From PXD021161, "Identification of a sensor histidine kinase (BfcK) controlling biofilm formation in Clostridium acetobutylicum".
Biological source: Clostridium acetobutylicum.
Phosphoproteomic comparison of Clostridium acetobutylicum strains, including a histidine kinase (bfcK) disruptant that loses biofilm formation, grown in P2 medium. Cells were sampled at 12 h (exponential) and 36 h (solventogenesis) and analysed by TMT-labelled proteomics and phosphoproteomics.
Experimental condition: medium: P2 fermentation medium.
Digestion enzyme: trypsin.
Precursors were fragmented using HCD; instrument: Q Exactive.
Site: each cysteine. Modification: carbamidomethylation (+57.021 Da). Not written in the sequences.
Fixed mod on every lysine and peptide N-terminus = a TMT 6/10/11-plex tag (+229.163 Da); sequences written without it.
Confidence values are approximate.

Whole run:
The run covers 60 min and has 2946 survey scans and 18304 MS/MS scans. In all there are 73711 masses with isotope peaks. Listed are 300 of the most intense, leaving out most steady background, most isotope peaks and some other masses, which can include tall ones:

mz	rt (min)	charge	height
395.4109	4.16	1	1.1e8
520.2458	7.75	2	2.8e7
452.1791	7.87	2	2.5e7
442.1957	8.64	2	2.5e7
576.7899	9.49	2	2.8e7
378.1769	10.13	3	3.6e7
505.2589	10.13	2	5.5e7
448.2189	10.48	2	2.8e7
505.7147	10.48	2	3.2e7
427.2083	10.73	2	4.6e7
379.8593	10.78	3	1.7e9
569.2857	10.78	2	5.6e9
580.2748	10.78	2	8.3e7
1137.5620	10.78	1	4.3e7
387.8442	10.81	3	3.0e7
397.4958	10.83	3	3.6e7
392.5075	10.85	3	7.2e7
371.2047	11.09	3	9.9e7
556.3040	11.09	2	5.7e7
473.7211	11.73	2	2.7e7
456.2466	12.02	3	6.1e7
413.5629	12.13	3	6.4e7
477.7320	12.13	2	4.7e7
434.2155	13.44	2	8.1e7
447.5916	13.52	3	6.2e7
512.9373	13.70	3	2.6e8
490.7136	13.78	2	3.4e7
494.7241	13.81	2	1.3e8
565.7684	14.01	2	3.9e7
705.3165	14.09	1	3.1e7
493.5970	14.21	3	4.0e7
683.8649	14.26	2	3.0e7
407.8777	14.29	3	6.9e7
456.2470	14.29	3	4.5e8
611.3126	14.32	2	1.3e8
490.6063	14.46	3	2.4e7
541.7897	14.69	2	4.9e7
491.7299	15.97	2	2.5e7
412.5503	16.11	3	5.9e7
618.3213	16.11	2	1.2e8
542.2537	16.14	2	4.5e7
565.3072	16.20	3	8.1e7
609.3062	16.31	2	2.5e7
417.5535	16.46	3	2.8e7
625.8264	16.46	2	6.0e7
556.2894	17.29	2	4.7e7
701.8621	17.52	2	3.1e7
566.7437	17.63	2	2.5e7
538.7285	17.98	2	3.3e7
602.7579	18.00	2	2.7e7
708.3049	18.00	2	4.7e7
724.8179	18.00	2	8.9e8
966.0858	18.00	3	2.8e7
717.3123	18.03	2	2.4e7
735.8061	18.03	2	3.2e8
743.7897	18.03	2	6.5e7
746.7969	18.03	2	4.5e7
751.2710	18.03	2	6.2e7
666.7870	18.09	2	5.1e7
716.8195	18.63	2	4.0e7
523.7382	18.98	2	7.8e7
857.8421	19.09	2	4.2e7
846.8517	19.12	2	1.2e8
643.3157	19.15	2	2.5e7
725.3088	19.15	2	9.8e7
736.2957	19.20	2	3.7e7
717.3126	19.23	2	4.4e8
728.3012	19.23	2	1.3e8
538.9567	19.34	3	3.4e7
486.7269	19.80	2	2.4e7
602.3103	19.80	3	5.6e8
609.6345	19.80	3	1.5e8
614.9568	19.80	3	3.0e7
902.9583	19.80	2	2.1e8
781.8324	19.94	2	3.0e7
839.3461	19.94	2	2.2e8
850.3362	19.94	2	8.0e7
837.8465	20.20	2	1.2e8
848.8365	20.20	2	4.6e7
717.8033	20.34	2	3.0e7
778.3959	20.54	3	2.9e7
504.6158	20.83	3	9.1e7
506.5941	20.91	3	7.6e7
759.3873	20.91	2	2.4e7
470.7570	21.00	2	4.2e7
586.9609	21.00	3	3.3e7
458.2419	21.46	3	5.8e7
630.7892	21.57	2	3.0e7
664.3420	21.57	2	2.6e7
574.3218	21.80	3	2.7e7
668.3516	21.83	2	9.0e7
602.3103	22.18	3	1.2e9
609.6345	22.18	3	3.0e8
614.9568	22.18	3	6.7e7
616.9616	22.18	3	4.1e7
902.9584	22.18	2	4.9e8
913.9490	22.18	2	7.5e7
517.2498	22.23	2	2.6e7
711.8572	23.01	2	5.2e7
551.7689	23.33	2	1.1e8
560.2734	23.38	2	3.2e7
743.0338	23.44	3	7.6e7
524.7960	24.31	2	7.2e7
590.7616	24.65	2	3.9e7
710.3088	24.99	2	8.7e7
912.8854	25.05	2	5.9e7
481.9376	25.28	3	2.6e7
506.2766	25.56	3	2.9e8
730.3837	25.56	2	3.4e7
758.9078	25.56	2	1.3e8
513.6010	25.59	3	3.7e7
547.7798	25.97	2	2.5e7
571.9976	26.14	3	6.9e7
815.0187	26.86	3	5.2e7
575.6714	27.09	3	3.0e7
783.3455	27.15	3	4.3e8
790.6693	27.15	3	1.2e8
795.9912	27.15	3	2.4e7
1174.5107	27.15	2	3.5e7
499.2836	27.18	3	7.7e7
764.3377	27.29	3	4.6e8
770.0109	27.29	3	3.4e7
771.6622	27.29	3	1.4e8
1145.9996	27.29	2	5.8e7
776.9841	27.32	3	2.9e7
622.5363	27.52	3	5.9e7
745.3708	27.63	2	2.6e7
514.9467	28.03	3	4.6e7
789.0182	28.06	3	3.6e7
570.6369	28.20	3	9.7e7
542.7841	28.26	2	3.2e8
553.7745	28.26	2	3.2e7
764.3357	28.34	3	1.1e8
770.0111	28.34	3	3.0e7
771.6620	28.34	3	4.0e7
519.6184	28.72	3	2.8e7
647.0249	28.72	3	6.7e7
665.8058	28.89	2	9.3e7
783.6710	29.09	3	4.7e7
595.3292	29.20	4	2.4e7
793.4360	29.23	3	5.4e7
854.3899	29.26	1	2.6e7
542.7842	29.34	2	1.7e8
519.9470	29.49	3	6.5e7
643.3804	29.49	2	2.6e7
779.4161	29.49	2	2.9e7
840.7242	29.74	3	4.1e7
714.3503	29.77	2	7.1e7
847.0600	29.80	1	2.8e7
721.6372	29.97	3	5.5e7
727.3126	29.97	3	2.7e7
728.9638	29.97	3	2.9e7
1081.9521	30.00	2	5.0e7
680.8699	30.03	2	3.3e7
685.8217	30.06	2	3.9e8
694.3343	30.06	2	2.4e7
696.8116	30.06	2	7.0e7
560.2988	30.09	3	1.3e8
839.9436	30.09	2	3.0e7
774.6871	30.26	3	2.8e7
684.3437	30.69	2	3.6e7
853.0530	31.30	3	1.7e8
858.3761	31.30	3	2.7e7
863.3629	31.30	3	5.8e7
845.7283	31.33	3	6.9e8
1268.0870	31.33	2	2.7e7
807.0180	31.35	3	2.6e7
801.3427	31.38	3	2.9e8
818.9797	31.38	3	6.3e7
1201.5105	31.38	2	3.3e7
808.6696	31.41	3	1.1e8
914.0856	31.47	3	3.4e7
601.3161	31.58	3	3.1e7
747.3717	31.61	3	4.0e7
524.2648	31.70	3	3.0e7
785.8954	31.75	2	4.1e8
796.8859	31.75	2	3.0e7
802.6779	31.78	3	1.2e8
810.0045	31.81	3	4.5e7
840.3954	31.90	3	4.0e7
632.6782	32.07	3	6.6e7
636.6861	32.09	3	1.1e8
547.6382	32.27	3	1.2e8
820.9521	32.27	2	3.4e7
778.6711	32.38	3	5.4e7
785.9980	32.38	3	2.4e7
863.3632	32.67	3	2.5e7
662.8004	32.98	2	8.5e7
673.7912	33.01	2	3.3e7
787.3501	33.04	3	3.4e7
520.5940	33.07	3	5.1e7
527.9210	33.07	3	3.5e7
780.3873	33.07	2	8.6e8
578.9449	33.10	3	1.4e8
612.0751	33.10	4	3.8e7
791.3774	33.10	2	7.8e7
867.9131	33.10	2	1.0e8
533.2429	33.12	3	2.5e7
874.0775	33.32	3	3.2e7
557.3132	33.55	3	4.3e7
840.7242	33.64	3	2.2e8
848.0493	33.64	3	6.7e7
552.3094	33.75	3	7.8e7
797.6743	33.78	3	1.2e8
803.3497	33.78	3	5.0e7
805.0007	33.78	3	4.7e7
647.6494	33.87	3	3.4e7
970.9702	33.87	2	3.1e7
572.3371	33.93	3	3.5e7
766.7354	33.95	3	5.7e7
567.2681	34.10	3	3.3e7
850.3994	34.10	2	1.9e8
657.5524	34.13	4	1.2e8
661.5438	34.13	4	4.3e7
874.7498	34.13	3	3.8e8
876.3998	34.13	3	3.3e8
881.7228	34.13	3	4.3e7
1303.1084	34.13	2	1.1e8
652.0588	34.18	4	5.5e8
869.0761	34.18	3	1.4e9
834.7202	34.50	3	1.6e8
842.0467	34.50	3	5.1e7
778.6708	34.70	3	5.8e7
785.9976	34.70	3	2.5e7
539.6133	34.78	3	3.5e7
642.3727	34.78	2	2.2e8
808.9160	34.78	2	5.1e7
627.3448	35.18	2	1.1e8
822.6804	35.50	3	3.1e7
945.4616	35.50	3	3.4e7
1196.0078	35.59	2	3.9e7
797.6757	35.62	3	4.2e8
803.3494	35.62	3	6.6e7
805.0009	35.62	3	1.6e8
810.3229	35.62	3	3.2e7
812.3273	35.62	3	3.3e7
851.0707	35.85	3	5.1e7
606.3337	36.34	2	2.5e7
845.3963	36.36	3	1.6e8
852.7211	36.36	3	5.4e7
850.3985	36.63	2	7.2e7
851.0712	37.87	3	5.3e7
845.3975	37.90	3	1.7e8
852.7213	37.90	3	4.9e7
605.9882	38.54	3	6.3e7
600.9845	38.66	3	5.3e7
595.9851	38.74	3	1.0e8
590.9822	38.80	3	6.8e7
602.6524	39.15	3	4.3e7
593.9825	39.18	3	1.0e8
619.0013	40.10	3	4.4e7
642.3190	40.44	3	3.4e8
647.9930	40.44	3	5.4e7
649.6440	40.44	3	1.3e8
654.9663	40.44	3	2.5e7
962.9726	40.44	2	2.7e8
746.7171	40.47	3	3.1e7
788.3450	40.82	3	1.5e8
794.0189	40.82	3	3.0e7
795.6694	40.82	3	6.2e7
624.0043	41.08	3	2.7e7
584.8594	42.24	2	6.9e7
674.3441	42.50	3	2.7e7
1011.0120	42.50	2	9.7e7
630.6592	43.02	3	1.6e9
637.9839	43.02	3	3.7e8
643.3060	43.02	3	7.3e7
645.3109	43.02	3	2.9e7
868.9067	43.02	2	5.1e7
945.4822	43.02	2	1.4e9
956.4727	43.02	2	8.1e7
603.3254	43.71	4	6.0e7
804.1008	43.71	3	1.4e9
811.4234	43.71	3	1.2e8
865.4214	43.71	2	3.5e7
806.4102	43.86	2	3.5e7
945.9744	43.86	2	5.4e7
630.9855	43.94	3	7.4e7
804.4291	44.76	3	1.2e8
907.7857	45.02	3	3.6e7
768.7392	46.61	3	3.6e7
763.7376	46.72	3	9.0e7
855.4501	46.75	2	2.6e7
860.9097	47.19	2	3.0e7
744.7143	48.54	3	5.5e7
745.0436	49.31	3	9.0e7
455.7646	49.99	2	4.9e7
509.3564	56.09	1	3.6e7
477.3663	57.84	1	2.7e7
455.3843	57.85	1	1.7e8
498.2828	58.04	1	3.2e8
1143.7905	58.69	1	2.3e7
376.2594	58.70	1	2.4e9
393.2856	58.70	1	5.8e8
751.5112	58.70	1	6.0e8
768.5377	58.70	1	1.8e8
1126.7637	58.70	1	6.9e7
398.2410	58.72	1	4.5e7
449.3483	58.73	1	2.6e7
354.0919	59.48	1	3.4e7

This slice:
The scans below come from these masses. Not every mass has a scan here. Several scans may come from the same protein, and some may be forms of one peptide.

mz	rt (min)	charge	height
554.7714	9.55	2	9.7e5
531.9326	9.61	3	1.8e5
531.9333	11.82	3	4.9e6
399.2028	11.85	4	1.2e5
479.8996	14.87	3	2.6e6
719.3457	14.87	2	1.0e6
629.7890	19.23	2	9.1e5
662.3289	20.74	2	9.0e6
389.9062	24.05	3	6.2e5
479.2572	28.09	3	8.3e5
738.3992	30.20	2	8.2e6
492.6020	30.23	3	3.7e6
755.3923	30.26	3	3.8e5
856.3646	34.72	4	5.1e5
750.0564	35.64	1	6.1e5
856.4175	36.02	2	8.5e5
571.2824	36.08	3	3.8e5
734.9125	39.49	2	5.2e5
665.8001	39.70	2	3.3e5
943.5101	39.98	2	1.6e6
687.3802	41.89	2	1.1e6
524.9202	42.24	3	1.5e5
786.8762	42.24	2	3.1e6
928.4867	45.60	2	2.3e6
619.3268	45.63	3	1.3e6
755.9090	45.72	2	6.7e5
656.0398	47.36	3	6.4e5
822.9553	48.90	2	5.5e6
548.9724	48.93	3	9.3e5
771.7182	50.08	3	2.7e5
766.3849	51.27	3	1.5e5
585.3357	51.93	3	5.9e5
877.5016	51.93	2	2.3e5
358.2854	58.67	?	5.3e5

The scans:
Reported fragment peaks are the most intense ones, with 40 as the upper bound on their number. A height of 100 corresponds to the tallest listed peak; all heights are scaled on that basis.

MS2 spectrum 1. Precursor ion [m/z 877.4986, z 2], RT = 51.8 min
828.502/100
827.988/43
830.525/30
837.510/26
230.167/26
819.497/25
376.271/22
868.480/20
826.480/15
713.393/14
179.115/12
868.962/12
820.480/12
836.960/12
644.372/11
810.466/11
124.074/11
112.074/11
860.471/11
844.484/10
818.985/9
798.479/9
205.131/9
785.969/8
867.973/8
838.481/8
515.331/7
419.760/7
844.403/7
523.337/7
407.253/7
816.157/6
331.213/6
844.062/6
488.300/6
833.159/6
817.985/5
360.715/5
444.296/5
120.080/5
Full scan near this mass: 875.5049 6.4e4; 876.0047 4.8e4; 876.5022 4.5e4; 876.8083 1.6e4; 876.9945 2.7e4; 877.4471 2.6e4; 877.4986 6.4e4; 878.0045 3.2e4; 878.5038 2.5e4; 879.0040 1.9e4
Proposed sequence: TIAES[+79.9663]LPPIFK
Posterior probability: 99%
Source protein: Pseudouridine synthase (CA_C1015, Q97KA4)
Fragment matches: 120.080 [imm(F)]; 230.167 [intact tag]; 331.213 [b1]; 376.271 [y1]; 407.253 [y5-NH3++]; 444.296 [b2]; 515.331 [b3]; 523.337 [y2]; 644.372 [b4]; 713.393 [b5-H3PO4]; 826.480 [b6-H3PO4]; 828.502 [precursor-H3PO4++]; 830.525 [y5]; 868.480 [precursor-H2O++]

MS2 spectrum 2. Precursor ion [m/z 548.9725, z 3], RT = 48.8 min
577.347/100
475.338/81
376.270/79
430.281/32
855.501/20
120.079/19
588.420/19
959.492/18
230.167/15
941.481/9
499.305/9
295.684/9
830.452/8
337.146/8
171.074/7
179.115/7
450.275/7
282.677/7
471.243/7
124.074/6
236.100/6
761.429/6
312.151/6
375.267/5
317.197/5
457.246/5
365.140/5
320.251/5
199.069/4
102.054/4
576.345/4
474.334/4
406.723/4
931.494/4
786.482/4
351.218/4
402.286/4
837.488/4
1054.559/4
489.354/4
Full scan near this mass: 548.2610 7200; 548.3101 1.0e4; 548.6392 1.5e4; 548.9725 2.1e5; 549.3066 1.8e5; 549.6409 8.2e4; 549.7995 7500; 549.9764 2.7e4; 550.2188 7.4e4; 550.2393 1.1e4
Proposed sequence: SLFPSS[+79.9663]ELVK
Posterior probability: 95%
Source protein: Ornithine carbamoyltransferase (argF, Q97M82)
Fragment matches: 102.054 [imm(E)]; 120.079 [imm(F)]; 230.167 [intact tag]; 317.197 [b1]; 376.270 [y1]; 402.286 [a2]; 430.281 [b2]; 475.338 [y2]; 577.347 [b3]; 588.420 [y3]; 761.429 [b5]; 786.482 [y5-H3PO4]; 830.452 [b6-H3PO4]; 959.492 [b7-H3PO4]

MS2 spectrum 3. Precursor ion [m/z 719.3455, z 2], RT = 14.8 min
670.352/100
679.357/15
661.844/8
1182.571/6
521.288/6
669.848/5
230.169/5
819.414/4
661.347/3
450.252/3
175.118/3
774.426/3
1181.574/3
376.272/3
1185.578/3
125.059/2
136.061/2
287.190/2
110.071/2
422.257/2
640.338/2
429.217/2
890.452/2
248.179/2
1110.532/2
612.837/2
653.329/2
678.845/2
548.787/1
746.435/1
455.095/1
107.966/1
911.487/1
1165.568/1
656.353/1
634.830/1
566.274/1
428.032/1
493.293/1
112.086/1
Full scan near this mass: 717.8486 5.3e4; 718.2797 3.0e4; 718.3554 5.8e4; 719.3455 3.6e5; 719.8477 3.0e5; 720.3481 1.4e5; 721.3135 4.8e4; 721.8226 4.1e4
Proposed sequence: GYAPGVHGQS[+79.9663]R
Posterior probability: 99%
Source protein: Small ribosomal subunit protein uS4A (rspD1, Q97EK5)
Fragment matches: 110.071 [imm(H)]; 112.086 [imm(R-NH3)]; 175.118 [y1]; 230.169 [intact tag]; 287.190 [b1]; 422.257 [a2]; 429.217 [y4-H3PO4]; 450.252 [b2]; 493.293 [a3]; 521.288 [b3]; 548.787 [b9++]; 566.274 [y5-H3PO4]; 670.352 [precursor-H3PO4++]; 746.435 [a6]; 774.426 [b6]; 819.414 [y8-H3PO4]; 890.452 [y9-H3PO4]; 911.487 [b7]

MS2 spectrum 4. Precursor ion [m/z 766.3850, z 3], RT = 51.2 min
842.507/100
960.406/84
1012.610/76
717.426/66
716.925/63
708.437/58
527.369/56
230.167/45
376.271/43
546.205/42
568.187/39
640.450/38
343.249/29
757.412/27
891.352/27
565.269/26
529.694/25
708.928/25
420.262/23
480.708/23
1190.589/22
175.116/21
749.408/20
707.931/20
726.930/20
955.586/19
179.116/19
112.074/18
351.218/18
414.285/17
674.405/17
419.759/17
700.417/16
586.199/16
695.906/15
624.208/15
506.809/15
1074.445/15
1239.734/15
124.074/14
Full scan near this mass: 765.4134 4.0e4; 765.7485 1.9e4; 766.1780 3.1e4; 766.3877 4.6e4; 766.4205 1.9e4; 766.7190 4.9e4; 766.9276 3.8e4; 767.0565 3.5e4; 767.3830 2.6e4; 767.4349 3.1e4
Proposed sequence: AILISDLGLNPS[+79.9663]NDGTTMR
Posterior probability: 95%
Source protein: Ribosome-recycling factor (frr, Q97I63)
Fragment matches: 175.116 [y1]; 230.167 [intact tag]; 414.285 [b2]; 480.708 [y9-H3PO4++]; 527.369 [b3]; 529.694 [y9++]; 565.269 [y5]; 640.450 [b4]; 842.507 [b6]; 955.586 [b7]; 960.406 [y9-H3PO4]; 1012.610 [b8]; 1074.445 [y10-H3PO4]; 1239.734 [b10]

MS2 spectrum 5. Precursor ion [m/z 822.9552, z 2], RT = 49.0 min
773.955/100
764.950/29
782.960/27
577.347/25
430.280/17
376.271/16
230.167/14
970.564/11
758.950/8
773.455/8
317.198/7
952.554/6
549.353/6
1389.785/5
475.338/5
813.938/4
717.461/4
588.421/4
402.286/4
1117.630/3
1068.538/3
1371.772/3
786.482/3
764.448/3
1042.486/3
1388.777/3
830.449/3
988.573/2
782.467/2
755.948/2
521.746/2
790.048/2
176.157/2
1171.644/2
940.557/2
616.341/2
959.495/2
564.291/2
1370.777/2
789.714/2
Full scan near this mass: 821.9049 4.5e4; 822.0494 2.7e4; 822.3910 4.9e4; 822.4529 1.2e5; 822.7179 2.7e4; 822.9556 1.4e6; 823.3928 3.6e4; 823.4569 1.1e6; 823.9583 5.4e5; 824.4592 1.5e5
Same neutral mass as scan 2, at another charge and at about the same time. Shared peaks include scan 2's b1, b2, b3, y1, y2 and y3.
Proposed sequence: SLFPSS[+79.9663]ELVK
Posterior probability: 85%
Close rivals: SLFPS[+79.9663]SELVK (15%)
Source protein: Ornithine carbamoyltransferase (argF, Q97M82)
Fragment matches, assuming the first: 230.167 [intact tag]; 317.198 [b1]; 376.271 [y1]; 402.286 [a2]; 430.280 [b2]; 475.338 [y2]; 549.353 [a3]; 577.347 [b3]; 588.421 [y3]; 717.461 [y4]; 773.955 [precursor-H3PO4++]; 786.482 [y5-H3PO4]; 813.938 [precursor-H2O++]; 830.449 [b6-H3PO4]; 959.495 [b7-H3PO4]; 970.564 [y7-H3PO4]; 1068.538 [y7]; 1117.630 [y8-H3PO4]; 1171.644 [b9-H3PO4]

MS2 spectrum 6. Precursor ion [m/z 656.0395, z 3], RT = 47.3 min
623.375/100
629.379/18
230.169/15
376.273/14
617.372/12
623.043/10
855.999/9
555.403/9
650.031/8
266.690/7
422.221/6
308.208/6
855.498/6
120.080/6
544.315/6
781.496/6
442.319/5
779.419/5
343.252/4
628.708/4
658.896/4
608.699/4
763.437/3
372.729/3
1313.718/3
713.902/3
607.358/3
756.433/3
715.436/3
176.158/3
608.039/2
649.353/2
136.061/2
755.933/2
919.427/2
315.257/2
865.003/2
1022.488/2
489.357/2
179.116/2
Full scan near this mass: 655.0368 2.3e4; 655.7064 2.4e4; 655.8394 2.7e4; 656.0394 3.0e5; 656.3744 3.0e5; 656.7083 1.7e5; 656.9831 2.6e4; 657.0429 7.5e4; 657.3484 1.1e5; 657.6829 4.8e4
Proposed sequence: LVIPELTEET[+79.9663]RK
Posterior probability: 95%
Source protein: Ribosome-recycling factor (frr, Q97I63)
Fragment matches: 230.169 [intact tag]; 266.690 [y2++]; 308.208 [y3-H3PO4++]; 315.257 [a1]; 343.252 [b1]; 372.729 [y4-H3PO4++]; 376.273 [y1]; 442.319 [b2]; 544.315 [y7-H3PO4++]; 555.403 [b3]; 623.375 [precursor-H3PO4+++]; 650.031 [precursor-H2O+++]; 713.902 [y10-H3PO4++]; 763.437 [y11-H3PO4++]; 781.496 [b5]; 1313.718 [y9-H3PO4]

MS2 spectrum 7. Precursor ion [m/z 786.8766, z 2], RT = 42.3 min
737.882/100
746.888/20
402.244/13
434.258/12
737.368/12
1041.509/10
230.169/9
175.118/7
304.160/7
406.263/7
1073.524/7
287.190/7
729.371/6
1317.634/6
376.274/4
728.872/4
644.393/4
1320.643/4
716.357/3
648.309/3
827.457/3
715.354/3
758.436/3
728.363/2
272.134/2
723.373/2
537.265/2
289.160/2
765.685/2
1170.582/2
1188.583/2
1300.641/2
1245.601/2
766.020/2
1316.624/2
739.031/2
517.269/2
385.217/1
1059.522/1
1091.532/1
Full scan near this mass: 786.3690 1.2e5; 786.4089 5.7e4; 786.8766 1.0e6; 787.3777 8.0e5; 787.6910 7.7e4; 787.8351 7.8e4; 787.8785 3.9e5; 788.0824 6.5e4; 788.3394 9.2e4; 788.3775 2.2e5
Proposed sequence: GFPLNS[+79.9663]MDINR
Posterior probability: 99%
Source protein: Probable tRNA sulfurtransferase (thiI, Q97EY4)
Fragment matches: 175.118 [y1]; 230.169 [intact tag]; 272.134 [y2-NH3]; 287.190 [b1]; 289.160 [y2]; 385.217 [y3-NH3]; 402.244 [y3]; 406.263 [a2]; 434.258 [b2]; 517.269 [y4]; 644.393 [b4]; 648.309 [y5]; 737.882 [precursor-H3PO4++]; 758.436 [b5]; 827.457 [b6-H3PO4]; 1041.509 [y9-H3PO4]; 1073.524 [b8-H3PO4]; 1188.583 [y10-H3PO4]; 1300.641 [b10-H3PO4]

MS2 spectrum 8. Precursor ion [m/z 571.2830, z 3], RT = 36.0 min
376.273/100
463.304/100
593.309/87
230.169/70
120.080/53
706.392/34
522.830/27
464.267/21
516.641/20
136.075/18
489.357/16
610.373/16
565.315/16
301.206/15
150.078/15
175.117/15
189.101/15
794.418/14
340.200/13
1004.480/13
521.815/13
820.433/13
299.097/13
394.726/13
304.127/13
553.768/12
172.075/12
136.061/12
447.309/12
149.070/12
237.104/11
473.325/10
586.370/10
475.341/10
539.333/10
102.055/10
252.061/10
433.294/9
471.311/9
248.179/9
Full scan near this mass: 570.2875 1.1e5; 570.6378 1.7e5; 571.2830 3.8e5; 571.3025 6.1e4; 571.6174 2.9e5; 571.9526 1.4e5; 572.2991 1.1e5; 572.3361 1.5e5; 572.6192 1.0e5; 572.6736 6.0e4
Proposed sequence: AYEINDS[+79.9663]FSK
Posterior probability: 99%
Source protein: Uncharacterized protein, related to B.subtilis spore coat protein COTS (CA_C1298, Q97JI2)
Fragment matches: 102.055 [imm(E)]; 120.080 [imm(F)]; 136.075 [imm(Y)]; 230.169 [intact tag]; 301.206 [b1]; 340.200 [y4-H3PO4++]; 376.273 [y1]; 463.304 [y2]; 464.267 [b2]; 565.315 [a3]; 593.309 [b3]; 610.373 [y3]; 706.392 [b4]; 794.418 [y5-H3PO4]; 820.433 [b5]; 1004.480 [b7-H3PO4]

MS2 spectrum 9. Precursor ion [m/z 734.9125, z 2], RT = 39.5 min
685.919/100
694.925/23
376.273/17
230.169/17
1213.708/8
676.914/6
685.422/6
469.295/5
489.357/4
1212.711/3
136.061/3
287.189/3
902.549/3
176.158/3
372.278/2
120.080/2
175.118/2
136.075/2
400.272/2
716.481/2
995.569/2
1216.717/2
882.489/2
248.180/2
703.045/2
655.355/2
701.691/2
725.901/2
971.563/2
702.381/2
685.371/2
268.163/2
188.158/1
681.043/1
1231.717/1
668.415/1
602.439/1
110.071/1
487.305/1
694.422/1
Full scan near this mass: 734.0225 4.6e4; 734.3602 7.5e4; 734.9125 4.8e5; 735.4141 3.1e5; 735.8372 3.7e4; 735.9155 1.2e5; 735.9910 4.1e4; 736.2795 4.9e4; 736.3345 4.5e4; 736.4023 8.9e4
Proposed sequence: GIS[+79.9663]GENLLK
Posterior probability: 98%
Source protein: Small ribosomal subunit protein uS4A (rspD1, Q97EK5)
Fragment matches: 230.169 [intact tag]; 287.189 [b1]; 372.278 [a2]; 376.273 [y1]; 400.272 [b2]; 469.295 [b3-H3PO4]; 489.357 [y2]; 602.439 [y3]; 655.355 [b5-H3PO4]; 685.919 [precursor-H3PO4++]; 716.481 [y4]; 725.901 [precursor-H2O++]; 882.489 [b7-H3PO4]; 902.549 [y6]; 971.563 [y7-H3PO4]; 995.569 [b8-H3PO4]

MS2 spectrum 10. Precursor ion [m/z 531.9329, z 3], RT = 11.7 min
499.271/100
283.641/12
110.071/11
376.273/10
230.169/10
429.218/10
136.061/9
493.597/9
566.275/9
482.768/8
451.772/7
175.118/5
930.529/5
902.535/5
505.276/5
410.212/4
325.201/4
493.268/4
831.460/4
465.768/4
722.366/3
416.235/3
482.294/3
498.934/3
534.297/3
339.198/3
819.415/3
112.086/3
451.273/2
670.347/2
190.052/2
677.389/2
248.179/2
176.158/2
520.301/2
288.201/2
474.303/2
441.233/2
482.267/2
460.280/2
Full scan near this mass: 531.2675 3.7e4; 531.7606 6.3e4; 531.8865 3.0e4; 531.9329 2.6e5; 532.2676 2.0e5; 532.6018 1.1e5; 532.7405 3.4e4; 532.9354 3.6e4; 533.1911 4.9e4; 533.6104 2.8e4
Against scan 3, the neutral mass is about 156.10 Da heavier. Shared peaks include scan 3's y1. Moved by the same mass: scan 3's b3 to 677.389 (b4 here), b6 to 930.529 (b7 here).
Proposed sequence: RGYAPGVHGQS[+79.9663]R
Posterior probability: 99%
Source protein: Small ribosomal subunit protein uS4A (rspD1, Q97EK5)
Fragment matches: 110.071 [imm(H)]; 112.086 [imm(R-NH3)]; 175.118 [y1]; 230.169 [intact tag]; 283.641 [y5-H3PO4++]; 339.198 [b4++]; 410.212 [y8-H3PO4++]; 416.235 [b6++]; 429.218 [y4-H3PO4]; 465.768 [b7++]; 499.271 [precursor-H3PO4+++]; 534.297 [b8++]; 566.275 [y5-H3PO4]; 677.389 [b4]; 722.366 [y7-H3PO4]; 819.415 [y8-H3PO4]; 831.460 [b6]; 902.535 [a7]; 930.529 [b7]

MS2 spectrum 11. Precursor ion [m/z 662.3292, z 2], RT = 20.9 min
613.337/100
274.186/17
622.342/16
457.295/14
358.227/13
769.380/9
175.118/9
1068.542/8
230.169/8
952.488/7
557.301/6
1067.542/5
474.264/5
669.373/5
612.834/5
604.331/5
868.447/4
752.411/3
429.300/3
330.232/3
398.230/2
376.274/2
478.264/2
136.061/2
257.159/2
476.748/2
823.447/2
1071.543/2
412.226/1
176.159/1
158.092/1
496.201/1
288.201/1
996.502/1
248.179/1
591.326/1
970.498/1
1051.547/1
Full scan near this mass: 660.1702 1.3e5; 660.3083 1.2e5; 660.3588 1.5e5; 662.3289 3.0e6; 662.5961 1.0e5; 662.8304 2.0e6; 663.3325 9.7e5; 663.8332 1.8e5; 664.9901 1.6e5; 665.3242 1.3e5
Proposed sequence: QVPDT[+79.9663]AEVR
Posterior probability: 99%
Source protein: Electron transfer flavoprotein subunit beta (etfB, P52040)
Fragment matches: 158.092 [y1-NH3]; 175.118 [y1]; 230.169 [intact tag]; 257.159 [y2-NH3]; 274.186 [y2]; 330.232 [a1]; 358.227 [b1]; 429.300 [a2]; 457.295 [b2]; 474.264 [y4]; 557.301 [y5-H3PO4]; 613.337 [precursor-H3PO4++]; 669.373 [b4]; 752.411 [b5-H3PO4]; 769.380 [y7-H3PO4]; 823.447 [b6-H3PO4]; 868.447 [y8-H3PO4]; 952.488 [b7-H3PO4]; 1051.547 [b8-H3PO4]

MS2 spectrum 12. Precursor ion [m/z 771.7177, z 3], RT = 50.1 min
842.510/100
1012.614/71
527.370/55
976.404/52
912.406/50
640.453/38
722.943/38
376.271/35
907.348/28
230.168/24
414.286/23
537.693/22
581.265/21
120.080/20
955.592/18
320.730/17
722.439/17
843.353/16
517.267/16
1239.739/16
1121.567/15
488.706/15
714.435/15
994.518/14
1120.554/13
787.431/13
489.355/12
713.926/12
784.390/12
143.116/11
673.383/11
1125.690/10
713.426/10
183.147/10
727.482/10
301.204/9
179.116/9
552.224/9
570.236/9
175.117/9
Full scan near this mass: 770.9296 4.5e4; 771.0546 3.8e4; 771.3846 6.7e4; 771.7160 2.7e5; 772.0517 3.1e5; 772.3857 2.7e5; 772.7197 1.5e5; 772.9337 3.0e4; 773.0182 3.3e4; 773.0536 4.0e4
Relative to scan 4, this peptide measures about 16.00 Da heavier. Shared peaks include scan 4's b2, b3, b4, b6, b7, b8, b10 and y1. Shifted by that mass, divided by the ion's charge: that scan's y5 to 581.265, y9++ to 537.693.
Proposed sequence: AILISDLGLNPS[+79.9663]NDGTTM[+15.9949]R
Posterior probability: 98%
Source protein: Ribosome-recycling factor (frr, Q97I63)
Fragment matches: 175.117 [y1]; 230.168 [intact tag]; 301.204 [b1]; 414.286 [b2]; 488.706 [y9-H3PO4++]; 517.267 [y5-CH4SO]; 527.370 [b3]; 537.693 [y9++]; 581.265 [y5]; 640.453 [b4]; 727.482 [b5]; 842.510 [b6]; 955.592 [b7]; 976.404 [y9-H3PO4]; 1012.614 [b8]; 1125.690 [b9]; 1239.739 [b10]

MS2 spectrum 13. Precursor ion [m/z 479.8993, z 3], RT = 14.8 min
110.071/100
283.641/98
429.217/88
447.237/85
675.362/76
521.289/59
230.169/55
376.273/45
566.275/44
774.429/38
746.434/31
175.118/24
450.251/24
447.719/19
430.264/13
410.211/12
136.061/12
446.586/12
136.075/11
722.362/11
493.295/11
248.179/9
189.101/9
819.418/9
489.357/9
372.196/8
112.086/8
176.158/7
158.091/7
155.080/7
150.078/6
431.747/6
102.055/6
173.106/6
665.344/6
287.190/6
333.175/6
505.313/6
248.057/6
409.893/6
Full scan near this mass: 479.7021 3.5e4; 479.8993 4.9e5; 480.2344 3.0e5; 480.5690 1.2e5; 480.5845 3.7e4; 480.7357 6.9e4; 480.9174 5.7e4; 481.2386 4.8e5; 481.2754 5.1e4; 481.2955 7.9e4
The same neutral mass as scan 3, at another charge and at about the same time. Shared peaks include scan 3's b1, b2, b3, b6 and y1.
Proposed sequence: GYAPGVHGQS[+79.9663]R
Posterior probability: 99%
Source protein: Small ribosomal subunit protein uS4A (rspD1, Q97EK5)
Fragment matches: 110.071 [imm(H)]; 112.086 [imm(R-NH3)]; 136.075 [imm(Y)]; 155.080 [int PG]; 158.091 [y1-NH3]; 175.118 [y1]; 230.169 [intact tag]; 283.641 [y5-H3PO4++]; 287.190 [b1]; 333.175 [y6-H3PO4++]; 372.196 [y3-H3PO4]; 410.211 [y8-H3PO4++]; 429.217 [y4-H3PO4]; 447.237 [precursor-H3PO4+++]; 450.251 [b2]; 493.295 [a3]; 521.289 [b3]; 566.275 [y5-H3PO4]; 665.344 [y6-H3PO4]; 675.362 [b5]; 722.362 [y7-H3PO4]; 746.434 [a6]; 774.429 [b6]; 819.418 [y8-H3PO4]

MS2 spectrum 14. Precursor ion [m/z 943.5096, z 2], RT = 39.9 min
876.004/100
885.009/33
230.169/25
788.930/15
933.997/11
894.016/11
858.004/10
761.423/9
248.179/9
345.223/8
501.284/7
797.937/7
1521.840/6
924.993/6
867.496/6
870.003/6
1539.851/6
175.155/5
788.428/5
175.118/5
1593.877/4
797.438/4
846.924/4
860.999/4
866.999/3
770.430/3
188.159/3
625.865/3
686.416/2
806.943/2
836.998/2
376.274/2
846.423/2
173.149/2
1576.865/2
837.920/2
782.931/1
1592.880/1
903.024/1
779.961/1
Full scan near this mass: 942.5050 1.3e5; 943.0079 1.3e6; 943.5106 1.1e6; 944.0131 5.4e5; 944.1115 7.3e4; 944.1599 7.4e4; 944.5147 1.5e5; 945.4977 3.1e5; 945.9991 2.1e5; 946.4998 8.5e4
Proposed sequence: unassigned

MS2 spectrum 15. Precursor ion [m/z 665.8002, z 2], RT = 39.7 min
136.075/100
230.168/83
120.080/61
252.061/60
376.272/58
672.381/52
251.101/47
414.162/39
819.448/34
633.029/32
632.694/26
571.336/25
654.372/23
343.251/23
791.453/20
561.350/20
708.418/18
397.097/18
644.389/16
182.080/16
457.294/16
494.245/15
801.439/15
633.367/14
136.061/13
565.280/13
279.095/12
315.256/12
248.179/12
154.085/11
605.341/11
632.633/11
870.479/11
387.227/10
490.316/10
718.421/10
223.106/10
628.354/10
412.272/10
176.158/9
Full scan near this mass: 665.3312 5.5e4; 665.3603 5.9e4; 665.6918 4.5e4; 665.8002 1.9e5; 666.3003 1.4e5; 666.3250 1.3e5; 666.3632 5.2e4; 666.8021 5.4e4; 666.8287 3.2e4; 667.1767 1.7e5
Proposed sequence: INNTFYS[+79.9663]Y
Posterior probability: 99%
Source protein: Acetyltransferase (With duplicated domains), possibly RIMI-like protein (CA_C3648, Q97D33)
Fragment matches: 120.080 [imm(F)]; 136.075 [imm(Y)]; 182.080 [y1]; 230.168 [intact tag]; 251.101 [y2-H3PO4]; 315.256 [a1]; 343.251 [b1]; 414.162 [y3-H3PO4]; 457.294 [b2]; 571.336 [b3]; 644.389 [a4]; 654.372 [b4-H2O]; 672.381 [b4]; 791.453 [a5]; 801.439 [b5-H2O]; 819.448 [b5]

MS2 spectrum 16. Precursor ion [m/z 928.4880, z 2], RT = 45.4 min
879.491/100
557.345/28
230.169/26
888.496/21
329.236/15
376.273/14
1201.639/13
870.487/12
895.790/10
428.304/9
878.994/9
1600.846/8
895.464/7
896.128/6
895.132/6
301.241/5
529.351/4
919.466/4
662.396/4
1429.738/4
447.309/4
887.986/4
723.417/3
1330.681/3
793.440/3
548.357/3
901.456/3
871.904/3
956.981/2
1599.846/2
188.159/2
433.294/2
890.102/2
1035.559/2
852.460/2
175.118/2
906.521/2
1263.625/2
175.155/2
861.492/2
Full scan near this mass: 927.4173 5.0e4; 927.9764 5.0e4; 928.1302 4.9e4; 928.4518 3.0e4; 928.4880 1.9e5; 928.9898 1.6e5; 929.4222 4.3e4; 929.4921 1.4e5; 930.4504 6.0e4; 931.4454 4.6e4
Proposed sequence: VVEPS[+79.9663]ELMNTAK
Posterior probability: 99%
Source protein: Short-chain-enoyl-CoA hydratase (crt, P52046)
Fragment matches: 230.169 [intact tag]; 301.241 [a1]; 329.236 [b1]; 376.273 [y1]; 428.304 [b2]; 447.309 [y2]; 529.351 [a3]; 548.357 [y3]; 557.345 [b3]; 662.396 [y4]; 723.417 [b5-H3PO4]; 793.440 [y5]; 852.460 [b6-H3PO4]; 879.491 [precursor-H3PO4++]; 906.521 [y6]; 919.466 [precursor-H2O++]; 1035.559 [y7]; 1201.639 [y9-H3PO4]; 1330.681 [y10-H3PO4]; 1429.738 [y11-H3PO4]

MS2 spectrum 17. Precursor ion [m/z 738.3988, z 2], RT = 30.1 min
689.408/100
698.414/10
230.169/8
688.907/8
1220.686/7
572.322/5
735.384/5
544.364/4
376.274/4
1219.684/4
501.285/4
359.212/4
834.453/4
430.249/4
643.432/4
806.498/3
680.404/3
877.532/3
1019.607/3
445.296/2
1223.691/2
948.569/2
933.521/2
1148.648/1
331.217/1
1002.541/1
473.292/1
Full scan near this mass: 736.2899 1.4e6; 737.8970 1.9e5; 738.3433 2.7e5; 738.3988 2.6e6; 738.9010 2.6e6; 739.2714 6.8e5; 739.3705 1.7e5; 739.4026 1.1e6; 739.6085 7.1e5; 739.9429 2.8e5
Proposed sequence: EAAAYVVS[+79.9663]K
Posterior probability: 99%
Source protein: Electron transfer flavoprotein subunit beta (etfB, P52040)
Fragment matches: 230.169 [intact tag]; 331.217 [a1]; 359.212 [b1]; 376.274 [y1]; 430.249 [b2]; 445.296 [y2-H3PO4]; 473.292 [a3]; 501.285 [b3]; 544.364 [y3-H3PO4]; 572.322 [b4]; 643.432 [y4-H3PO4]; 689.408 [precursor-H3PO4++]; 735.384 [b5]; 806.498 [y5-H3PO4]; 834.453 [b6]; 877.532 [y6-H3PO4]; 933.521 [b7]; 948.569 [y7-H3PO4]; 1002.541 [b8-H3PO4]; 1019.607 [y8-H3PO4]

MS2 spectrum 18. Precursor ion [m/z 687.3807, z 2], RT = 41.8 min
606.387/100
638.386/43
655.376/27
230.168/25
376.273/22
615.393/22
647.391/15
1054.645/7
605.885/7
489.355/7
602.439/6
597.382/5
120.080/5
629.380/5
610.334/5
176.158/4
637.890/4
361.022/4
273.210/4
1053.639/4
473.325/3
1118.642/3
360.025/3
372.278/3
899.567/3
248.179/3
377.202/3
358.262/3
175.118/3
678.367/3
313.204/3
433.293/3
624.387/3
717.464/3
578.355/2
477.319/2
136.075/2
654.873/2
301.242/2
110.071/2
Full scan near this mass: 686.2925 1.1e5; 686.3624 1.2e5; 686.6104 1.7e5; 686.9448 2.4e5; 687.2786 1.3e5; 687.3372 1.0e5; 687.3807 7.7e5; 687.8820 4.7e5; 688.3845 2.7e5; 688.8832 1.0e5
Proposed sequence: M[+15.9949]IS[+79.9663]DIIK
Posterior probability: 85%
Source protein: Ribosome-recycling factor (frr, Q97I63)
Fragment matches: 230.168 [intact tag]; 358.262 [y1-H2O]; 376.273 [y1]; 377.202 [b1]; 489.355 [y2]; 602.439 [y3]; 638.386 [precursor-H3PO4++]; 655.376 [precursor-CH4SO++]; 678.367 [precursor-H2O++]; 717.464 [y4]; 899.567 [y6-H3PO4]

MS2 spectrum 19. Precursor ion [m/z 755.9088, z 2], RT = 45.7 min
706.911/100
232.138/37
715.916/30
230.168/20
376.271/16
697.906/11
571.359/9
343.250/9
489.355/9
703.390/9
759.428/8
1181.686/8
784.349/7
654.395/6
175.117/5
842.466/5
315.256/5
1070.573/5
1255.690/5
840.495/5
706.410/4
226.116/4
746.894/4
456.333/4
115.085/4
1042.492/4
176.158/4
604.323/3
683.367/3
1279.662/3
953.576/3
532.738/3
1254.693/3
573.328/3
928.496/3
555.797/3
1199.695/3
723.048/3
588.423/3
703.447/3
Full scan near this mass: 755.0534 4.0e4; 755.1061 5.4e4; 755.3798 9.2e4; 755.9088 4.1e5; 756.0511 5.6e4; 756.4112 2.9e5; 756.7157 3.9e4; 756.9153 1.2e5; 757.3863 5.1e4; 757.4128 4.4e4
Proposed sequence: ILDT[+79.9663]SVIIDGR
Posterior probability: 99%
Source protein: Membrane-associated protein containing a homolog of PilT-like ATPase N-terminal domain, YACL B.subtilis ortholog (CA_C3185, Q97EC8)
Fragment matches: 175.117 [y1]; 230.168 [intact tag]; 232.138 [y2]; 315.256 [a1]; 343.250 [b1]; 456.333 [b2]; 571.359 [b3]; 573.328 [y5]; 654.395 [b4-H3PO4]; 706.911 [precursor-H3PO4++]; 746.894 [precursor-H2O++]; 759.428 [y7]; 840.495 [b6-H3PO4]; 842.466 [y8-H3PO4]; 953.576 [b7-H3PO4]; 1070.573 [y10-H3PO4]; 1181.686 [b9-H3PO4]; 1279.662 [b9]

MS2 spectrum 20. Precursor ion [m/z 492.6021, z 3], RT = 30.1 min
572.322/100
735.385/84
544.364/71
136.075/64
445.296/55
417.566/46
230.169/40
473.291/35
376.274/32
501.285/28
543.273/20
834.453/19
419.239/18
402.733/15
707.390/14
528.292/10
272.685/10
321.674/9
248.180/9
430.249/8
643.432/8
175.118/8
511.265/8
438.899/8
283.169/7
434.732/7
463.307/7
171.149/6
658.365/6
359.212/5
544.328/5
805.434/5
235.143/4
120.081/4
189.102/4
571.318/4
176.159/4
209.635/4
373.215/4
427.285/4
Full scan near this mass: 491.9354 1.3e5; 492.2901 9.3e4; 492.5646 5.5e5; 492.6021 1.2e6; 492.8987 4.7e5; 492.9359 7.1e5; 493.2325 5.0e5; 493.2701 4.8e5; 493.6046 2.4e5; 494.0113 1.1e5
The same neutral mass as scan 17, at another charge and at about the same time. Shared peaks include scan 17's b1, b2, b3, b4, b5, b6 and y1.
Proposed sequence: EAAAYVVS[+79.9663]K
Posterior probability: 99%
Source protein: Electron transfer flavoprotein subunit beta (etfB, P52040)
Fragment matches: 136.075 [imm(Y)]; 230.169 [intact tag]; 272.685 [y3-H3PO4++]; 321.674 [y3++]; 359.212 [b1]; 376.274 [y1]; 430.249 [b2]; 445.296 [y2-H3PO4]; 473.291 [a3]; 501.285 [b3]; 543.273 [y2]; 544.328 [a4]; 544.364 [y3-H3PO4]; 572.322 [b4]; 643.432 [y4-H3PO4]; 707.390 [a5]; 735.385 [b5]; 834.453 [b6]

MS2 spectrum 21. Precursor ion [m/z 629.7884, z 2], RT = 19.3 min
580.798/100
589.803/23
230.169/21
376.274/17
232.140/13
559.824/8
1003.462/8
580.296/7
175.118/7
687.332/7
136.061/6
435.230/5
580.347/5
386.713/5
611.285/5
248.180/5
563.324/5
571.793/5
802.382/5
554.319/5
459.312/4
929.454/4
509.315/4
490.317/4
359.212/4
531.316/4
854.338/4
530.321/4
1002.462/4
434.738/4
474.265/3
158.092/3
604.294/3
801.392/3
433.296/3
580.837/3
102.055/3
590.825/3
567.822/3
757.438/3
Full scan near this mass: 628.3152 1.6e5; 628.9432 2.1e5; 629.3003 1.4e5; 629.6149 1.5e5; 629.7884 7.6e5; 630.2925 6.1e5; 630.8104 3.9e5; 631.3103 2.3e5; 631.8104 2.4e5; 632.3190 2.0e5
Proposed sequence: EMNT[+79.9663]IEGR
Posterior probability: 99%
Source protein: Short-chain-enoyl-CoA hydratase (crt, P52046)
Fragment matches: 102.055 [imm(E)]; 158.092 [y1-NH3]; 175.118 [y1]; 230.169 [intact tag]; 232.140 [y2]; 359.212 [b1]; 474.265 [y4]; 580.798 [precursor-H3PO4++]; 604.294 [b3]; 687.332 [b4-H3PO4]; 802.382 [y7-H3PO4]; 929.454 [b6-H3PO4]

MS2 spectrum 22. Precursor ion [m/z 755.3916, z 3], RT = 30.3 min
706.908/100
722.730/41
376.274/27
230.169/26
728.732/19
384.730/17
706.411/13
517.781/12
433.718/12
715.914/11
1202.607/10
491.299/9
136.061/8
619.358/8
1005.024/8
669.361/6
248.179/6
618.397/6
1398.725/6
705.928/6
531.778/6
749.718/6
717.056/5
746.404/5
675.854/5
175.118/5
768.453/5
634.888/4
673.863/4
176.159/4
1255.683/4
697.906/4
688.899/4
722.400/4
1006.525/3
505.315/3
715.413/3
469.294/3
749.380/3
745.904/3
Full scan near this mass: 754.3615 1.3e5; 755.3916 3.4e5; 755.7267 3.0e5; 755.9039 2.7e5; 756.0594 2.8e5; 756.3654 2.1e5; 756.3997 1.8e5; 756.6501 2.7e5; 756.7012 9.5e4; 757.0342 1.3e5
Proposed sequence: IEGRT[+79.9663]PVPENEDIEK
Posterior probability: 90%
Source protein: Precorrin-4 methylase cbiF (cbiF, Q97JA6)
Fragment matches: 230.169 [intact tag]; 376.274 [y1]; 384.730 [b5-H3PO4++]; 433.718 [b5++]; 505.315 [y2]; 531.778 [b7++]; 618.397 [y3]; 715.413 [y4-H2O]; 722.730 [precursor-H3PO4+++]; 749.380 [precursor-H2O+++]; 749.718 [precursor-NH3+++]; 768.453 [b5-H3PO4]; 1202.607 [y8]; 1398.725 [y10]

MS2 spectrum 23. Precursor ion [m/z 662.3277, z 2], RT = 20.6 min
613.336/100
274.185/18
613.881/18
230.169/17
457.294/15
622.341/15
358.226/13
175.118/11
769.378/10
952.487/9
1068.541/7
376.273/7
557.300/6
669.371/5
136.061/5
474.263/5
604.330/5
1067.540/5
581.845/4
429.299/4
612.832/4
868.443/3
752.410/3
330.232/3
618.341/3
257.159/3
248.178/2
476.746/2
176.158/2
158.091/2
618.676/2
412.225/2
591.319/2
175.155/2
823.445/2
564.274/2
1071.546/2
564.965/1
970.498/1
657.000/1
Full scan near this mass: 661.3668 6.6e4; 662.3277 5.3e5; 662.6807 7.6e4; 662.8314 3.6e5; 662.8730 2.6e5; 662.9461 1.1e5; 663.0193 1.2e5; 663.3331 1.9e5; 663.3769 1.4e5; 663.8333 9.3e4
The same precursor as scan 11 and at about the same time. Recurring here: scan 11's b1, b2, b4, y1, y2 and y4.
Proposed sequence: QVPDT[+79.9663]AEVR
Posterior probability: 99%
Source protein: Electron transfer flavoprotein subunit beta (etfB, P52040)
Fragment matches: 158.091 [y1-NH3]; 175.118 [y1]; 230.169 [intact tag]; 257.159 [y2-NH3]; 274.185 [y2]; 330.232 [a1]; 358.226 [b1]; 429.299 [a2]; 457.294 [b2]; 474.263 [y4]; 557.300 [y5-H3PO4]; 613.336 [precursor-H3PO4++]; 669.371 [b4]; 752.410 [b5-H3PO4]; 769.378 [y7-H3PO4]; 823.445 [b6-H3PO4]; 868.443 [y8-H3PO4]; 952.487 [b7-H3PO4]

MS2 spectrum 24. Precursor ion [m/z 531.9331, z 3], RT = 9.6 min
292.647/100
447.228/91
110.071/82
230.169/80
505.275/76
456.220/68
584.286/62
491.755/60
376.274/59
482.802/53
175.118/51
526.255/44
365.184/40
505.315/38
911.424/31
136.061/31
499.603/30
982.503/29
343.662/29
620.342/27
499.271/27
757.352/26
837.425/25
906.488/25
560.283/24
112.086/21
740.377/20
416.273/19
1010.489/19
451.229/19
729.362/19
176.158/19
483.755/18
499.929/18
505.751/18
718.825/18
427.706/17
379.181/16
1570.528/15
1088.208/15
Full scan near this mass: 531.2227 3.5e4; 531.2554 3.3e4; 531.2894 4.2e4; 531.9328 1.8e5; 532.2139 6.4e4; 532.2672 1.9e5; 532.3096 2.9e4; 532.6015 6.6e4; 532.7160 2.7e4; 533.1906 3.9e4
Proposed sequence: RGY[+79.9663]APGVHGQSR
Posterior probability: 99%
Source protein: Small ribosomal subunit protein uS4A (rspD1, Q97EK5)
Fragment matches: 110.071 [imm(H)]; 112.086 [imm(R-NH3)]; 175.118 [y1]; 230.169 [intact tag]; 292.647 [y5++]; 343.662 [b3++]; 379.181 [b4++]; 427.706 [b5++]; 447.228 [y4]; 456.220 [b6++]; 499.271 [precursor-H3PO4+++]; 499.603 [precursor-H3PO4+++ 13C]; 505.751 [b7++]; 526.255 [precursor-NH3+++]; 584.286 [y5]; 729.362 [a4]; 740.377 [y7]; 757.352 [b4]; 837.425 [y8]; 911.424 [b6]; 982.503 [a7]; 1010.489 [b7]

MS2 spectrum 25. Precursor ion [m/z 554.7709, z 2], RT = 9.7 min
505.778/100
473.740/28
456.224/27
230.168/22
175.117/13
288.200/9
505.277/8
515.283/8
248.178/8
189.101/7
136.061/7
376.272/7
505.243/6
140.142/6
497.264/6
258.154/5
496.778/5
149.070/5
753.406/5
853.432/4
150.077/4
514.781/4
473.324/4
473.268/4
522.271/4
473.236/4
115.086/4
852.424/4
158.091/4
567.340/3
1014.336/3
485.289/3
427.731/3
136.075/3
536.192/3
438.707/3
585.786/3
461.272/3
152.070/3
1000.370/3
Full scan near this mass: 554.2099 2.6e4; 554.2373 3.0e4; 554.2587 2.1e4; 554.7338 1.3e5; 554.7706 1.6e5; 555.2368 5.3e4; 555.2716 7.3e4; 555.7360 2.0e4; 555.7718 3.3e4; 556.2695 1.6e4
Proposed sequence: SHIGET[+79.9663]R
Posterior probability: 40%
Source protein: Membrane-associated protein containing a homolog of PilT-like ATPase N-terminal domain, YACL B.subtilis ortholog (CA_C3185, Q97EC8), if the peptide is right
Fragment matches: 158.091 [y1-NH3]; 175.117 [y1]; 230.168 [intact tag]; 258.154 [y2-H3PO4]; 505.778 [precursor-H3PO4++]; 567.340 [b3]; 753.406 [b5]

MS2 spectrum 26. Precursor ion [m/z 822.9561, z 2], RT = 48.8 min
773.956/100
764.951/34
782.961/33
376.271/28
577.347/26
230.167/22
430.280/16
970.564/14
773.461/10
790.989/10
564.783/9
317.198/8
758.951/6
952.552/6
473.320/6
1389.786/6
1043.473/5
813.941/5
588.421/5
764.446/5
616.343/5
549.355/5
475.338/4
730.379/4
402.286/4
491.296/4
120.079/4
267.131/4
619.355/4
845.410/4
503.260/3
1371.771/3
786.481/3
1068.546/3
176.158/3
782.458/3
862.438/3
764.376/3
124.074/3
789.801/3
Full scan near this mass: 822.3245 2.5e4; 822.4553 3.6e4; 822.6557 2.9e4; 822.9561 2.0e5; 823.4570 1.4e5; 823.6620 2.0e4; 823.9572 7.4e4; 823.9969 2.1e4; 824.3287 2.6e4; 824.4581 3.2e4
The same precursor as scan 5 and at about the same time. Shared peaks include scan 5's b1, b2, b3, y1, y2, y3 and y7.
Proposed sequence: SLFPSS[+79.9663]ELVK
Posterior probability: 75%
Close rivals: SLFPS[+79.9663]SELVK (20%)
Source protein: Ornithine carbamoyltransferase (argF, Q97M82)
Fragment matches, assuming the first: 120.079 [imm(F)]; 230.167 [intact tag]; 317.198 [b1]; 376.271 [y1]; 402.286 [a2]; 430.280 [b2]; 475.338 [y2]; 549.355 [a3]; 577.347 [b3]; 588.421 [y3]; 773.956 [precursor-H3PO4++]; 786.481 [y5-H3PO4]; 813.941 [precursor-H2O++]; 970.564 [y7-H3PO4]; 1068.546 [y7]

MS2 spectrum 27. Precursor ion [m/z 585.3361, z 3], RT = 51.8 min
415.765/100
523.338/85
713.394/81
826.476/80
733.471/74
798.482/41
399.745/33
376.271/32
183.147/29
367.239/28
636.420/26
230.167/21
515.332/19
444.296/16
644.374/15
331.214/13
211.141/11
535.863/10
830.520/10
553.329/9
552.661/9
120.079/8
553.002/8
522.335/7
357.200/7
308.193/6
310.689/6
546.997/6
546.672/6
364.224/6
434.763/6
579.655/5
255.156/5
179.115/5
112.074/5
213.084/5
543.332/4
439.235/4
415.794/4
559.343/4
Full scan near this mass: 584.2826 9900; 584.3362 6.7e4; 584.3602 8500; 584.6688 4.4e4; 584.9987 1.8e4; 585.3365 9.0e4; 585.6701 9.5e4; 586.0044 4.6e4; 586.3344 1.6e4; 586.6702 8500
The same neutral mass as scan 1, in a different charge state and at about the same time. Shared peaks include that scan's b1, b2, b3, b4, y1, y2 and y5.
Proposed sequence: TIAES[+79.9663]LPPIFK
Posterior probability: 99%
Source protein: Pseudouridine synthase (CA_C1015, Q97KA4)
Fragment matches: 120.079 [imm(F)]; 183.147 [int LP-CO]; 211.141 [int LP]; 230.167 [intact tag]; 308.193 [int LPP]; 331.214 [b1]; 367.239 [y4++]; 376.271 [y1]; 415.765 [y5++]; 444.296 [b2]; 515.332 [b3]; 523.338 [y2]; 579.655 [precursor-NH3+++]; 636.420 [y3]; 644.374 [b4]; 713.394 [b5-H3PO4]; 733.471 [y4]; 826.476 [b6-H3PO4]; 830.520 [y5]

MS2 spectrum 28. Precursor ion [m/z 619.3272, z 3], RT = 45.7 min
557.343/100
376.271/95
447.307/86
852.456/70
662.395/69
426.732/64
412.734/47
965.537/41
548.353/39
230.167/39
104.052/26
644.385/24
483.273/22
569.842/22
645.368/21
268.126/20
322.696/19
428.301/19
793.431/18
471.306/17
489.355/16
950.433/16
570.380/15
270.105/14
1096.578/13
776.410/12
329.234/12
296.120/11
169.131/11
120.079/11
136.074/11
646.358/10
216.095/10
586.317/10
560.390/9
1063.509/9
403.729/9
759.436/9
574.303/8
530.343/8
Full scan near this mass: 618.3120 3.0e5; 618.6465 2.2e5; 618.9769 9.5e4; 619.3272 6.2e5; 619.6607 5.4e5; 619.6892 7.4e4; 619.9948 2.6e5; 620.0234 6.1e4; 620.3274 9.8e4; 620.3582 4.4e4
The same neutral mass as scan 16, at another charge and at about the same time. The peaks in common include scan 16's b1, b2, b3, y1, y2, y3, y4 and y5.
Proposed sequence: VVEPS[+79.9663]ELMNTAK
Posterior probability: 99%
Source protein: Short-chain-enoyl-CoA hydratase (crt, P52046)
Fragment matches: 104.052 [imm(M)]; 216.095 [int NT]; 230.167 [intact tag]; 322.696 [y4-H2O++]; 329.234 [b1]; 376.271 [y1]; 428.301 [b2]; 447.307 [y2]; 530.343 [y3-H2O]; 548.353 [y3]; 557.343 [b3]; 644.385 [y4-H2O]; 645.368 [y4-NH3]; 662.395 [y4]; 776.410 [y5-NH3]; 793.431 [y5]; 852.456 [b6-H3PO4]; 950.433 [b6]; 965.537 [b7-H3PO4]; 1063.509 [b7]; 1096.578 [b8-H3PO4]

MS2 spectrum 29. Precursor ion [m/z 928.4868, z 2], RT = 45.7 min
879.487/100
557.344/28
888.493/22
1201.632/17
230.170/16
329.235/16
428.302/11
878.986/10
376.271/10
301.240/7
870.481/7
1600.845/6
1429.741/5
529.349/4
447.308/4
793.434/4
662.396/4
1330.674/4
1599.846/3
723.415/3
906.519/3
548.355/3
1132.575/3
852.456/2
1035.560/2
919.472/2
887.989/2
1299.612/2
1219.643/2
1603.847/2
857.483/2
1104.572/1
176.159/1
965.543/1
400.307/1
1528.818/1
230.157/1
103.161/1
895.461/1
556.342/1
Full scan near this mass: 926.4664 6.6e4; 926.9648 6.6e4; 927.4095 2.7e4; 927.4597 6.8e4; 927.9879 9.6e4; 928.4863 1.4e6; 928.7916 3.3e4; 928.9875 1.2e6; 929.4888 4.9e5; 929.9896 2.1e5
Same neutral mass as scan 28, at another charge and at about the same time. Recurring here: scan 28's b1, b2, b3, y1, y2, y3, y4 and y5.
Proposed sequence: VVEPS[+79.9663]ELMNTAK
Posterior probability: 99%
Source protein: Short-chain-enoyl-CoA hydratase (crt, P52046)
Fragment matches: 230.170 [intact tag]; 301.240 [a1]; 329.235 [b1]; 376.271 [y1]; 400.307 [a2]; 428.302 [b2]; 447.308 [y2]; 529.349 [a3]; 548.355 [y3]; 557.344 [b3]; 662.396 [y4]; 723.415 [b5-H3PO4]; 793.434 [y5]; 852.456 [b6-H3PO4]; 879.487 [precursor-H3PO4++]; 906.519 [y6]; 919.472 [precursor-H2O++]; 965.543 [b7-H3PO4]; 1035.560 [y7]; 1104.572 [y8-H3PO4]; 1201.632 [y9-H3PO4]; 1299.612 [y9]; 1330.674 [y10-H3PO4]; 1429.741 [y11-H3PO4]

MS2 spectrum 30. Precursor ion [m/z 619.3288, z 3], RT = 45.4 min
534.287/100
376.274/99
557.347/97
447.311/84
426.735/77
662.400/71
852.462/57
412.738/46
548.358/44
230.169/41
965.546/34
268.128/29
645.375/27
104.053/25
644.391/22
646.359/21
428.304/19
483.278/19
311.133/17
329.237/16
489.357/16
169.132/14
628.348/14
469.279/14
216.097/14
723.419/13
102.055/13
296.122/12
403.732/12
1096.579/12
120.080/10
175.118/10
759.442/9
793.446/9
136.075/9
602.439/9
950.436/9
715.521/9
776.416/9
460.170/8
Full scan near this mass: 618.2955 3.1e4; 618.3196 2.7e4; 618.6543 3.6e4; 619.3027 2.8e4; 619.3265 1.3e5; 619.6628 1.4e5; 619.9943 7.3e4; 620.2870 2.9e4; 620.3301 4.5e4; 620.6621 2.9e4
The same neutral mass as scan 16, at another charge and at about the same time. Recurring here: scan 16's b1, b2, b3, y1, y2, y3, y4 and y5.
Proposed sequence: VVEPS[+79.9663]ELMNTAK
Posterior probability: 99%
Source protein: Short-chain-enoyl-CoA hydratase (crt, P52046)
Fragment matches: 102.055 [imm(E)]; 104.053 [imm(M)]; 216.097 [int NT]; 230.169 [intact tag]; 329.237 [b1]; 376.274 [y1]; 428.304 [b2]; 447.311 [y2]; 548.358 [y3]; 557.347 [b3]; 644.391 [y4-H2O]; 645.375 [y4-NH3]; 662.400 [y4]; 723.419 [b5-H3PO4]; 776.416 [y5-NH3]; 793.446 [y5]; 852.462 [b6-H3PO4]; 950.436 [b6]; 965.546 [b7-H3PO4]; 1096.579 [b8-H3PO4]

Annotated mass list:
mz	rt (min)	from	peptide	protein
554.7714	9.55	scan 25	SHIGET[+79.9663]R (only a guess)	Membrane-associated protein containing a homolog of PilT-like ATPase N-terminal domain, YACL B.subtilis ortholog (Q97EC8), if the peptide is right
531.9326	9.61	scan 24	RGY[+79.9663]APGVHGQSR	rspD1
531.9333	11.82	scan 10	RGYAPGVHGQS[+79.9663]R	rspD1
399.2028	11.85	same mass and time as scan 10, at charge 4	RGYAPGVHGQS[+79.9663]R	rspD1
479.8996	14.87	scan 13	GYAPGVHGQS[+79.9663]R	rspD1
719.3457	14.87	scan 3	GYAPGVHGQS[+79.9663]R	rspD1
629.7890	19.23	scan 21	EMNT[+79.9663]IEGR	crt
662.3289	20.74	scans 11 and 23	QVPDT[+79.9663]AEVR	etfB
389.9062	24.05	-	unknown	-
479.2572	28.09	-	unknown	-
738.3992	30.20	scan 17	EAAAYVVS[+79.9663]K	etfB
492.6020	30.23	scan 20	EAAAYVVS[+79.9663]K	etfB
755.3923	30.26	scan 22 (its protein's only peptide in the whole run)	IEGRT[+79.9663]PVPENEDIEK	cbiF (rests on one peptide)
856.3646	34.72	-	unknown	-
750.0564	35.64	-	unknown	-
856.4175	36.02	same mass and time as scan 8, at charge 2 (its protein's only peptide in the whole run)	AYEINDS[+79.9663]FSK	Uncharacterized protein, related to B.subtilis spore coat protein COTS (Q97JI2) (rests on one peptide)
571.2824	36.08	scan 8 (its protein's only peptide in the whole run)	AYEINDS[+79.9663]FSK	Uncharacterized protein, related to B.subtilis spore coat protein COTS (Q97JI2) (rests on one peptide)
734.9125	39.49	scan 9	GIS[+79.9663]GENLLK	rspD1
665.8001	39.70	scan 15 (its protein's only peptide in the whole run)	INNTFYS[+79.9663]Y	Acetyltransferase (With duplicated domains), possibly RIMI-like protein (Q97D33) (rests on one peptide)
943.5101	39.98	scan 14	unknown	-
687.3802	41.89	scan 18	M[+15.9949]IS[+79.9663]DIIK	frr
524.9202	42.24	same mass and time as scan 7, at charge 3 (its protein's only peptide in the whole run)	GFPLNS[+79.9663]MDINR	thiI (rests on one peptide)
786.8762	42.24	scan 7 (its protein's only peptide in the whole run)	GFPLNS[+79.9663]MDINR	thiI (rests on one peptide)
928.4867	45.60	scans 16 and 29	VVEPS[+79.9663]ELMNTAK	crt
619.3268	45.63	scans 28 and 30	VVEPS[+79.9663]ELMNTAK	crt
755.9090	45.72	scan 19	ILDT[+79.9663]SVIIDGR	Membrane-associated protein containing a homolog of PilT-like ATPase N-terminal domain, YACL B.subtilis ortholog (Q97EC8)
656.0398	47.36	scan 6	LVIPELTEET[+79.9663]RK	frr
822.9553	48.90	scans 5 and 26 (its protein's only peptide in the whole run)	SLFPSS[+79.9663]ELVK (site uncertain)	argF (rests on one peptide)
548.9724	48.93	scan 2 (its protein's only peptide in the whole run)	SLFPSS[+79.9663]ELVK	argF (rests on one peptide)
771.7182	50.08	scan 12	AILISDLGLNPS[+79.9663]NDGTTM[+15.9949]R	frr
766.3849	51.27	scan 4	AILISDLGLNPS[+79.9663]NDGTTMR	frr
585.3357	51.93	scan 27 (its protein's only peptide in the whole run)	TIAES[+79.9663]LPPIFK	Pseudouridine synthase (Q97KA4) (rests on one peptide)
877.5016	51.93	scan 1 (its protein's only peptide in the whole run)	TIAES[+79.9663]LPPIFK	Pseudouridine synthase (Q97KA4) (rests on one peptide)
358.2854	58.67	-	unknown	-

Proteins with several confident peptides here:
- Scans 3, 9, 10, 13 and 24: 3 peptides of Small ribosomal subunit protein uS4A (rspD1, Q97EK5). These scans cover residues 36-47 and 86-94 of its 206 residues.
- Scans 4, 6, 12 and 18: 3 peptides of Ribosome-recycling factor (frr, Q97I63). These scans cover residues 1-7 and 81-111 of its 185 residues.
- Scans 11, 17, 20 and 23: 2 peptides of Electron transfer flavoprotein subunit beta (etfB, P52040). These scans cover residues 9-17 and 244-252 of its 259 residues.
- Scans 16, 21, 28, 29 and 30: 2 peptides of Short-chain-enoyl-CoA hydratase (crt, P52046). These scans cover residues 73-80 and 182-193 of its 261 residues.